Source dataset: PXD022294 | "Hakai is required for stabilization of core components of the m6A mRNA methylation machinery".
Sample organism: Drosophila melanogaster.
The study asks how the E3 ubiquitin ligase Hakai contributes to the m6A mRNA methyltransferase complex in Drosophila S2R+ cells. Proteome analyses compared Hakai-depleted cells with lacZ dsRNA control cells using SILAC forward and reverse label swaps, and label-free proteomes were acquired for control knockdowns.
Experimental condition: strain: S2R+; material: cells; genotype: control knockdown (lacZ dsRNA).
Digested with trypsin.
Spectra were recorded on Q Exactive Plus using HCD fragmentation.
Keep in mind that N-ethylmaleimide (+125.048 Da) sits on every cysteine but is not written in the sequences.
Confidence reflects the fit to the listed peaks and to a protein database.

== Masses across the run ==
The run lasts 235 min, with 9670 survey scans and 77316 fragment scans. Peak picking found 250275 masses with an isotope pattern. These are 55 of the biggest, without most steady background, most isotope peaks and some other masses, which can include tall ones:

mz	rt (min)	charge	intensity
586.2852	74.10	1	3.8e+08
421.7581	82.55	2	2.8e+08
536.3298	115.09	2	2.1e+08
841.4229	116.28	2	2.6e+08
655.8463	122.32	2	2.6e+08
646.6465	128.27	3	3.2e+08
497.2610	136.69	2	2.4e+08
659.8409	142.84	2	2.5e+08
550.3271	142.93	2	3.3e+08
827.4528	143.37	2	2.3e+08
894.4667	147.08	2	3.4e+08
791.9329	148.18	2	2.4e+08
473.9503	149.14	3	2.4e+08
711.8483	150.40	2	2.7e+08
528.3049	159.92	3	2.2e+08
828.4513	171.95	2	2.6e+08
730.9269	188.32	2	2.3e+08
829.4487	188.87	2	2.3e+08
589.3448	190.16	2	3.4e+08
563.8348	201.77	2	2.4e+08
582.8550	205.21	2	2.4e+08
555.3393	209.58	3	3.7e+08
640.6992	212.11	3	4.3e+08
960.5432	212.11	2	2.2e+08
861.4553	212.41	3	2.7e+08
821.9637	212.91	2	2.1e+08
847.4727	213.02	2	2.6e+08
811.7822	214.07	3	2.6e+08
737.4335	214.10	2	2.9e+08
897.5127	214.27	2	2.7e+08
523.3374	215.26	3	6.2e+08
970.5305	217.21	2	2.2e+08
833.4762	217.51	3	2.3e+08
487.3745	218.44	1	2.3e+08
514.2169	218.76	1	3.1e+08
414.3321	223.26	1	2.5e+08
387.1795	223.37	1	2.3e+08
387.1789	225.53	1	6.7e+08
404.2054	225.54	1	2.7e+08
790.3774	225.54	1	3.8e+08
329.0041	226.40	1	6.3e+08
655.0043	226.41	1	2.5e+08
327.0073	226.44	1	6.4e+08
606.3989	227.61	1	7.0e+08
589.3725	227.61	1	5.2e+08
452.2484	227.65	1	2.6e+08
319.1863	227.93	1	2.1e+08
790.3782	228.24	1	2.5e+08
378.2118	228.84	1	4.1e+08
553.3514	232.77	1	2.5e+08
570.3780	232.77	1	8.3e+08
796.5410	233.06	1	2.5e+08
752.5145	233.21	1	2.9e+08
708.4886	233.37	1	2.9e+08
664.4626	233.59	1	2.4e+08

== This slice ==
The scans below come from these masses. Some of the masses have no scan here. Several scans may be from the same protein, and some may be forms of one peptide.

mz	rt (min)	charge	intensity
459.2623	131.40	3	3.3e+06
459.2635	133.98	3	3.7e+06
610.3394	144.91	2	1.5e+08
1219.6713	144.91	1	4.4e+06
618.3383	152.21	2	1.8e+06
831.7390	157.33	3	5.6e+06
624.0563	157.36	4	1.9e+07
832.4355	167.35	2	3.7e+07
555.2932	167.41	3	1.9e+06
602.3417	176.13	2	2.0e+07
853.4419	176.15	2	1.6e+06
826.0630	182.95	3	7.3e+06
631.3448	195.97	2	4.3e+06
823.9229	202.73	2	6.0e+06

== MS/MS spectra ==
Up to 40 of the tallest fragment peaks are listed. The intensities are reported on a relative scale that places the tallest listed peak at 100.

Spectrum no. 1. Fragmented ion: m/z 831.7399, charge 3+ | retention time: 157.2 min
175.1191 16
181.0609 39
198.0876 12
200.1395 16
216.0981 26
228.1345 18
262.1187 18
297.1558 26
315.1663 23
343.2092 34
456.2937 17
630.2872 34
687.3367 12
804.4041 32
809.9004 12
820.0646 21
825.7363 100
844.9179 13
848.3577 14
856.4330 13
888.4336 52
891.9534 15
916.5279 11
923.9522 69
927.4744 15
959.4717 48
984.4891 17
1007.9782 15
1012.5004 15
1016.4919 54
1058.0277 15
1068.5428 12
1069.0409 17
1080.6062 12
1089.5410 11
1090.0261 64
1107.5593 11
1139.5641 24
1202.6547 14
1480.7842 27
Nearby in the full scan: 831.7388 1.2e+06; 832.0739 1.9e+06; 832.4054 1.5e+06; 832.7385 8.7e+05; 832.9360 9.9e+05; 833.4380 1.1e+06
Fragment ions: 848.3577 is y_7, 1089.5410 is y_9, 844.9179 is y_14^2, 888.4336 is y_15^2, 923.9522 is y_16^2, 959.4717 is y_17^2, 1016.4919 is y_18^2, 1090.0261 is y_19^2, 1139.5641 is y_20^2, 216.0981 is b_2, 315.1663 is b_3, 856.4330 is y_15-CH4SO^2, 891.9534 is y_16-CH4SO^2, 927.4744 is y_17-CH4SO^2, 984.4891 is y_18-CH4SO^2, 1007.9782 is y_18-NH3^2, 1058.0277 is y_19-CH4SO^2, 1107.5593 is y_20-CH4SO^2, 198.0876 is b_2-H2O, 297.1558 is b_3-H2O, 630.2872 is b_6-NH3, 825.7363 is precursor-H2O^3, 262.1187 is internal-FN
First choice: QSVFNAASTELQQLKDM(+15.99)SSHQK
How sure: probable, 90%
Source protein: Kinesin heavy chain (Khc, P17210)

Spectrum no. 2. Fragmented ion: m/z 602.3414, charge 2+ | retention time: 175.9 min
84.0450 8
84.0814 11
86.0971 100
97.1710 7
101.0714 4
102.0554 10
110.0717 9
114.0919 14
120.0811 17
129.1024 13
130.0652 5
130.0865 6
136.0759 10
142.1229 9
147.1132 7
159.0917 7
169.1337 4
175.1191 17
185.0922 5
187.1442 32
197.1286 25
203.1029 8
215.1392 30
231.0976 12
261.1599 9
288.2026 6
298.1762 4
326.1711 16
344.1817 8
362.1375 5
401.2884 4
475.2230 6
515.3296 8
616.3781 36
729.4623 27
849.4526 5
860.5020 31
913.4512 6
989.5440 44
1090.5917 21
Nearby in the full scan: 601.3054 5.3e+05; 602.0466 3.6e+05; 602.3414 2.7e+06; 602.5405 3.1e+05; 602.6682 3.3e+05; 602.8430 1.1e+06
Fragment ions: 175.1191 is y_1, 288.2026 is y_2, 401.2884 is y_3, 515.3296 is y_4, 616.3781 is y_5, 729.4623 is y_6, 860.5020 is y_7, 989.5440 is y_8, 1090.5917 is y_9, 215.1392 is b_2, 344.1817 is b_3, 475.2230 is b_4, 197.1286 is b_2-H2O, 326.1711 is b_3-H2O, 187.1442 is a_2, 203.1029 is internal-TE-CO, 231.0976 is internal-TE, 362.1375 is internal-TEM, 84.0450 is E-H2O immonium, 86.0971 is L/I immonium, 102.0554 is E immonium
First choice: ITEMLTNLLR
How sure: secure, 99%
Source protein: Kinesin heavy chain (Khc, P17210)

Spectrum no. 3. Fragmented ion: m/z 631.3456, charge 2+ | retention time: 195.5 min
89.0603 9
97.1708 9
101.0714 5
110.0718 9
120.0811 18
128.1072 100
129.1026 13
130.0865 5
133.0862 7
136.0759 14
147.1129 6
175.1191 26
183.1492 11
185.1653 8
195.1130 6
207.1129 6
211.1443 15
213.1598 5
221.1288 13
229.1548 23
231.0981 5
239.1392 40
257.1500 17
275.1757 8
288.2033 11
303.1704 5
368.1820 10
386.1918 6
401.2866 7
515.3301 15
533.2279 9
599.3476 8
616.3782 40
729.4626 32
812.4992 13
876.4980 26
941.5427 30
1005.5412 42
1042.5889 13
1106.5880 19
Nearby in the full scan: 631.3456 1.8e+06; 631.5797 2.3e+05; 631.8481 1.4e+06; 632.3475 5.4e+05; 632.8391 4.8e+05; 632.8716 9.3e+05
Relative to scan 2, the neutral mass is about 58.01 Da heavier. Shared peaks include scan 2's y_1, y_2, y_3, y_4, y_5 and y_6. Shifted by that mass: that scan's b_4 to 533.2279.
Fragment ions: 175.1191 is y_1, 288.2033 is y_2, 401.2866 is y_3, 515.3301 is y_4, 616.3782 is y_5, 729.4626 is y_6, 876.4980 is y_7, 1005.5412 is y_8, 1106.5880 is y_9, 257.1500 is b_2, 386.1918 is b_3, 533.2279 is b_4, 599.3476 is y_5-NH3, 812.4992 is y_7-CH4SO, 941.5427 is y_8-CH4SO, 1042.5889 is y_9-CH4SO, 239.1392 is b_2-H2O, 368.1820 is b_3-H2O, 128.1072 is a_1, 229.1548 is a_2, 231.0981 is internal-TE
First choice: (+42.01)-ITEM(+15.99)LTNLLR
How sure: probable, 85%
Source protein: Kinesin heavy chain (Khc, P17210)

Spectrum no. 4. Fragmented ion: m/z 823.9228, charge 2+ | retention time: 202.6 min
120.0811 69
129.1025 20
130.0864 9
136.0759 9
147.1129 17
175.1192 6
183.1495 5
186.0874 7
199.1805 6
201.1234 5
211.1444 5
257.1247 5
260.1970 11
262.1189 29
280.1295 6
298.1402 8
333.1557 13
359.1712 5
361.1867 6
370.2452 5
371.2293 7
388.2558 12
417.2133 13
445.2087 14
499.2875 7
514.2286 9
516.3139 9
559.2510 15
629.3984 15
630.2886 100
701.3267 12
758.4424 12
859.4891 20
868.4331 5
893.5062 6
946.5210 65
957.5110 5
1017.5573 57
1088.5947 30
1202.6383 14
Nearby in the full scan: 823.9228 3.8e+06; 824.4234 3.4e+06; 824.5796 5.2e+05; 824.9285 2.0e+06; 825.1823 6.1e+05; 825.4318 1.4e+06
Fragment ions: 147.1129 is y_1, 260.1970 is y_2, 388.2558 is y_3, 516.3139 is y_4, 629.3984 is y_5, 758.4424 is y_6, 859.4891 is y_7, 946.5210 is y_8, 1017.5573 is y_9, 1088.5947 is y_10, 1202.6383 is y_11, 298.1402 is b_3, 445.2087 is b_4, 559.2510 is b_5, 630.2886 is b_6, 701.3267 is b_7, 129.1025 is y_1-H2O, 130.0864 is y_1-NH3, 370.2452 is y_3-H2O, 371.2293 is y_3-NH3, 499.2875 is y_4-NH3, 280.1295 is b_3-H2O, 417.2133 is a_4, 186.0874 is internal-NA, 257.1247 is internal-QQ, 262.1189 is internal-FN, 333.1557 is internal-FNA, 361.1867 is internal-VFN, 120.0811 is F immonium
First choice: (-17.03)-QSVFNAASTELQQLK
How sure: secure, 99%
Source protein: Kinesin heavy chain (Khc, P17210)

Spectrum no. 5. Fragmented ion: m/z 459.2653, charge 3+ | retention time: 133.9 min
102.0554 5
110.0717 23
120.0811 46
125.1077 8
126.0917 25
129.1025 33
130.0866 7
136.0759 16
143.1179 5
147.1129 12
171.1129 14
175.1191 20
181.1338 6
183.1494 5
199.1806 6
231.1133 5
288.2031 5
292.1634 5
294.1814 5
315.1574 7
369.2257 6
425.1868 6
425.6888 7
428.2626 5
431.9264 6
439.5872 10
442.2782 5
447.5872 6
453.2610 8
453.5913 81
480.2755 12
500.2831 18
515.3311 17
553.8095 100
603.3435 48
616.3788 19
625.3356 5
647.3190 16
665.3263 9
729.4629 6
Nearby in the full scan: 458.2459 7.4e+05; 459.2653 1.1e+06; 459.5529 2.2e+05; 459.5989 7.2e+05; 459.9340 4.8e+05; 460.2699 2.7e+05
Against scan 3, the neutral mass is about 114.10 Da heavier. The peaks in common include scan 3's y_1, y_2, y_4, y_5 and y_6. Shifted by that mass: scan 3's b_3 to 500.2831 (b_4 here), b_4 to 647.3190 (b_5 here).
Fragment ions: 175.1191 is y_1, 288.2031 is y_2, 515.3311 is y_4, 616.3788 is y_5, 729.4629 is y_6, 500.2831 is b_4, 647.3190 is b_5, 315.1574 is b_5-H2O^2, 453.2610 is precursor-H2O^3, 453.5913 is precursor-NH3^3, 102.0554 is E immonium
First choice: RITEM(+15.99)LTNLLR
How sure: probable, 90%
Source protein: Kinesin heavy chain (Khc, P17210)

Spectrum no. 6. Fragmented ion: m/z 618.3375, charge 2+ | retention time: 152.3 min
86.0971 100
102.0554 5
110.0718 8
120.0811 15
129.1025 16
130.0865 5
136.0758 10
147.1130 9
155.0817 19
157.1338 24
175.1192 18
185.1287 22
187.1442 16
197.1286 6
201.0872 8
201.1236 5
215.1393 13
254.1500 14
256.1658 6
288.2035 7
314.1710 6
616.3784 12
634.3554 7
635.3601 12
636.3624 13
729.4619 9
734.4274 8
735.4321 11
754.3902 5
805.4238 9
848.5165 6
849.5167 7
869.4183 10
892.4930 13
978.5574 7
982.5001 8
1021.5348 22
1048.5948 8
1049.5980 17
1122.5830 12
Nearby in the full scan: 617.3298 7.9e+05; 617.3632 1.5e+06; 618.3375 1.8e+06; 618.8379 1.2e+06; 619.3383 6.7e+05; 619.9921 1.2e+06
Relative to scan 2, the neutral mass is about 31.99 Da heavier. Shared peaks include that scan's b_2, y_1, y_2, y_5 and y_6. Shifted by that mass: that scan's y_7 to 892.4930, y_8 to 1021.5348, y_9 to 1122.5830.
Fragment ions: 175.1192 is y_1, 288.2035 is y_2, 616.3784 is y_5, 729.4619 is y_6, 892.4930 is y_7, 1021.5348 is y_8, 1122.5830 is y_9, 215.1393 is b_2, 197.1286 is b_2-H2O, 187.1442 is a_2, 86.0971 is L/I immonium, 102.0554 is E immonium
First choice: ITEM(+31.99)LTNLLR
How sure: probable, 90%
Source protein: Kinesin heavy chain (Khc, P17210)

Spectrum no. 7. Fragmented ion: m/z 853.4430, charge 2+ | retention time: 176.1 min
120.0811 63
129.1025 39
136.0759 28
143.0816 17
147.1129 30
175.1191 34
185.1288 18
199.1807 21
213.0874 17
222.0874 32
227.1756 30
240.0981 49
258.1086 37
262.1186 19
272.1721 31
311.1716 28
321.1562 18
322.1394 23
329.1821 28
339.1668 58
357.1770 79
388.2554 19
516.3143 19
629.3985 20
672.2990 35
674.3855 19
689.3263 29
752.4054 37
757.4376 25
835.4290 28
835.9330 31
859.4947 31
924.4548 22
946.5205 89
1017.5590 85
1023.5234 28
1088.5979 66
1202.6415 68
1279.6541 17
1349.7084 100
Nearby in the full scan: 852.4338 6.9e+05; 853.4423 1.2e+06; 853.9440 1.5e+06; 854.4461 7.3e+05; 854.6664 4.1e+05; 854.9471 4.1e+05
Against scan 4, this peptide measures about 59.04 Da heavier. The peaks in common include scan 4's y_3, y_4, y_5, y_7, y_8, y_9, y_10 and y_11. Shifted by that mass: scan 4's b_3 to 357.1770, b_6 to 689.3263.
Fragment ions: 147.1129 is y_1, 388.2554 is y_3, 516.3143 is y_4, 629.3985 is y_5, 859.4947 is y_7, 946.5205 is y_8, 1017.5590 is y_9, 1088.5979 is y_10, 1202.6415 is y_11, 1349.7084 is y_12, 258.1086 is b_2, 357.1770 is b_3, 689.3263 is b_6, 129.1025 is y_1-H2O, 240.0981 is b_2-H2O, 339.1668 is b_3-H2O, 672.2990 is b_6-NH3, 143.0816 is a_1, 329.1821 is a_3, 262.1186 is internal-FN, 120.0811 is F immonium
First choice: (+42.01)-QSVFNAASTELQQLK
How sure: probable, 90%
Source protein: Kinesin heavy chain (Khc, P17210)

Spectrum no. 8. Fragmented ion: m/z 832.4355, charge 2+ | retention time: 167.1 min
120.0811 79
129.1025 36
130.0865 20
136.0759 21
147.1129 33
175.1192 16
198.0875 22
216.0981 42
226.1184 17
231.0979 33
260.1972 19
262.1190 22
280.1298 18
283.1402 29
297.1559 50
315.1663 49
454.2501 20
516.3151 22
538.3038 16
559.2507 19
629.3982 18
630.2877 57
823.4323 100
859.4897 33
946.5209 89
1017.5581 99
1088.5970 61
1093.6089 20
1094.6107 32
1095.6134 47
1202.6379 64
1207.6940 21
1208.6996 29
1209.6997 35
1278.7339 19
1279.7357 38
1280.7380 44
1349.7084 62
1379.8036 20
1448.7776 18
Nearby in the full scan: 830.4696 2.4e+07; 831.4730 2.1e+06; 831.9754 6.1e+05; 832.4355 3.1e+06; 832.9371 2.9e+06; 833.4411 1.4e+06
Relative to scan 4, this peptide measures about 17.03 Da heavier. Shared peaks include that scan's y_2, y_4, y_5, y_7, y_8, y_9, y_10 and y_11. Moved by the same mass: scan 4's b_3 to 315.1663.
Fragment ions: 147.1129 is y_1, 260.1972 is y_2, 516.3151 is y_4, 629.3982 is y_5, 859.4897 is y_7, 946.5209 is y_8, 1017.5581 is y_9, 1088.5970 is y_10, 1202.6379 is y_11, 1349.7084 is y_12, 1448.7776 is y_13, 216.0981 is b_2, 315.1663 is b_3, 129.1025 is y_1-H2O, 130.0865 is y_1-NH3, 198.0875 is b_2-H2O, 297.1559 is b_3-H2O, 559.2507 is b_5-NH3, 630.2877 is b_6-NH3, 823.4323 is precursor-H2O^2, 231.0979 is internal-TE, 262.1190 is internal-FN, 120.0811 is F immonium
First choice: QSVFNAASTELQQLK
How sure: secure, 99%
Source protein: Kinesin heavy chain (Khc, P17210)

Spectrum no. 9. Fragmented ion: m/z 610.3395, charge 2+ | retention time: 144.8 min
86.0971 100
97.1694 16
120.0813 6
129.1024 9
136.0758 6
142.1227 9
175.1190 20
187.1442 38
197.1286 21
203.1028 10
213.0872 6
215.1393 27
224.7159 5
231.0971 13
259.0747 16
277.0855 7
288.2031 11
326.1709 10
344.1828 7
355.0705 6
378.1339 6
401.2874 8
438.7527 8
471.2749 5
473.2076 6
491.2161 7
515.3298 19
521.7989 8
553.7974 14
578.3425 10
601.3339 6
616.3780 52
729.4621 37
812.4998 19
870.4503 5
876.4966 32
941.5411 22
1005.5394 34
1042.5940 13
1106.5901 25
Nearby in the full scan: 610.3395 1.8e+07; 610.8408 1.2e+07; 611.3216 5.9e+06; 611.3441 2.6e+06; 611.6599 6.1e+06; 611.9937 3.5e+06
Relative to scan 2, this peptide measures about 16.00 Da heavier. The peaks in common include that scan's b_2, b_3, y_1, y_2, y_3, y_4, y_5 and y_6. Shifted by that mass: scan 2's b_4 to 491.2161, y_7 to 876.4966, y_8 to 1005.5394, y_9 to 1106.5901.
Fragment ions: 175.1190 is y_1, 288.2031 is y_2, 401.2874 is y_3, 515.3298 is y_4, 616.3780 is y_5, 729.4621 is y_6, 876.4966 is y_7, 438.7527 is y_7^2, 1005.5394 is y_8, 1106.5901 is y_9, 553.7974 is y_9^2, 215.1393 is b_2, 344.1828 is b_3, 491.2161 is b_4, 812.4998 is y_7-CH4SO, 941.5411 is y_8-CH4SO, 1042.5940 is y_9-CH4SO, 521.7989 is y_9-CH4SO^2, 197.1286 is b_2-H2O, 326.1709 is b_3-H2O, 473.2076 is b_4-H2O, 187.1442 is a_2, 578.3425 is precursor-CH4SO^2, 601.3339 is precursor-H2O^2, 203.1028 is internal-TE-CO, 213.0872 is internal-TE-H2O, 231.0971 is internal-TE, 259.0747 is internal-EM(+15.99)-H2O, 277.0855 is internal-EM(+15.99), 378.1339 is internal-TEM(+15.99), 86.0971 is L/I immonium
First choice: ITEM(+15.99)LTNLLR
How sure: secure, 99%
Source protein: Kinesin heavy chain (Khc, P17210)

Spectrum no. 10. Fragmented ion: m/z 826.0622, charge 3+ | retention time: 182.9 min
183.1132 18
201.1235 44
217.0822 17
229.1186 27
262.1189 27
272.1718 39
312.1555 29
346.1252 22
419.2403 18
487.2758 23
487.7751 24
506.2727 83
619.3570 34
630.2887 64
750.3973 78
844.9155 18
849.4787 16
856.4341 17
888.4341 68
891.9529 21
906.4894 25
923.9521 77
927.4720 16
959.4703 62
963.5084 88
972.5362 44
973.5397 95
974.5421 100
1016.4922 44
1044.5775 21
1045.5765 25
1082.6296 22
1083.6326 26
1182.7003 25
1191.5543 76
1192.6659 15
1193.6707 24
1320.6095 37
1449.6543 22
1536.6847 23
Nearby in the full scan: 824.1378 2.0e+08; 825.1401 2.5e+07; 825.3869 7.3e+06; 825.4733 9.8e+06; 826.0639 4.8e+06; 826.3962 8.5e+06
Against scan 1, the neutral mass is about 17.03 Da lighter. The peaks in common include that scan's y_14^2, y_15^2, y_16^2, y_17^2 and y_18^2.
Fragment ions: 844.9155 is y_14^2, 888.4341 is y_15^2, 923.9521 is y_16^2, 959.4703 is y_17^2, 1016.4922 is y_18^2, 630.2887 is b_6, 856.4341 is y_15-CH4SO^2, 891.9529 is y_16-CH4SO^2, 927.4720 is y_17-CH4SO^2
First choice: (-17.03)-QSVFNAASTELQQLKDM(+15.99)SSHQK
How sure: uncertain, 60%
Source protein: Kinesin heavy chain (Khc, P17210), if the peptide is right

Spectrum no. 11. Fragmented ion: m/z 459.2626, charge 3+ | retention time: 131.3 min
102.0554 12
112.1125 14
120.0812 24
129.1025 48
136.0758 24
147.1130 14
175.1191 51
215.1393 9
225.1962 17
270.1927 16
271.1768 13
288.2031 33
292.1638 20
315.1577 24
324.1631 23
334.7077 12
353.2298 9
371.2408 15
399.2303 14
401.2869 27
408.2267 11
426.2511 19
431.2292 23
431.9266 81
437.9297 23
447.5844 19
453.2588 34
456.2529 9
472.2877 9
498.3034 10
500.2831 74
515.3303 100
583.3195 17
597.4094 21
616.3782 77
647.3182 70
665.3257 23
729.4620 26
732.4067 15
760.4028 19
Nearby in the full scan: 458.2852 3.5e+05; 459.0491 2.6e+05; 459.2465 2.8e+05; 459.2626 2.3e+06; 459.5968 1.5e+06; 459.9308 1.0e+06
The same precursor as scan 5, but 3 min earlier. Shared peaks include scan 5's b_4, b_5, y_1, y_2, y_4, y_5 and y_6.
Fragment ions: 175.1191 is y_1, 288.2031 is y_2, 401.2869 is y_3, 515.3303 is y_4, 616.3782 is y_5, 729.4620 is y_6, 270.1927 is b_2, 371.2408 is b_3, 500.2831 is b_4, 647.3182 is b_5, 324.1631 is b_5^2, 760.4028 is b_6, 431.2292 is b_7^2, 271.1768 is y_2-NH3, 498.3034 is y_4-NH3, 353.2298 is b_3-H2O, 583.3195 is b_5-CH4SO, 315.1577 is b_5-H2O^2, 472.2877 is a_4, 732.4067 is a_6, 437.9297 is precursor-CH4SO^3, 453.2588 is precursor-H2O^3, 215.1393 is internal-IT, 102.0554 is E immonium
First choice: RITEM(+15.99)LTNLLR
How sure: secure, 99%
Source protein: Kinesin heavy chain (Khc, P17210)

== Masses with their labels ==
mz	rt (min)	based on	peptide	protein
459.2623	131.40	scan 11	RITEM(+15.99)LTNLLR	Khc
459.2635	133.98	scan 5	RITEM(+15.99)LTNLLR	Khc
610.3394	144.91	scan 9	ITEM(+15.99)LTNLLR	Khc
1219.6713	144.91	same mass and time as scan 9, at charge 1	ITEM(+15.99)LTNLLR	Khc
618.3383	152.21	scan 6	ITEM(+31.99)LTNLLR	Khc
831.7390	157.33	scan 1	QSVFNAASTELQQLKDM(+15.99)SSHQK	Khc
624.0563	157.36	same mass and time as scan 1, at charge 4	QSVFNAASTELQQLKDM(+15.99)SSHQK	Khc
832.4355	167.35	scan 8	QSVFNAASTELQQLK	Khc
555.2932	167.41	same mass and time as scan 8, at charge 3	QSVFNAASTELQQLK	Khc
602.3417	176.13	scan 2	ITEMLTNLLR	Khc
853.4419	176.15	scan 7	(+42.01)-QSVFNAASTELQQLK	Khc
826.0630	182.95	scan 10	(-17.03)-QSVFNAASTELQQLKDM(+15.99)SSHQK (uncertain)	Khc, if the peptide is right
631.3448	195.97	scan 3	(+42.01)-ITEM(+15.99)LTNLLR	Khc
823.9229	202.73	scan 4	(-17.03)-QSVFNAASTELQQLK	Khc

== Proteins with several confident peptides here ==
- Scans 1, 2, 3, 4, 5, 6, 7, 8, 9 and 11: 4 peptides of Kinesin heavy chain (Khc, P17210). These scans cover residues 543-564 and 566-576 of its 975 residues. Scan 10 may belong here too.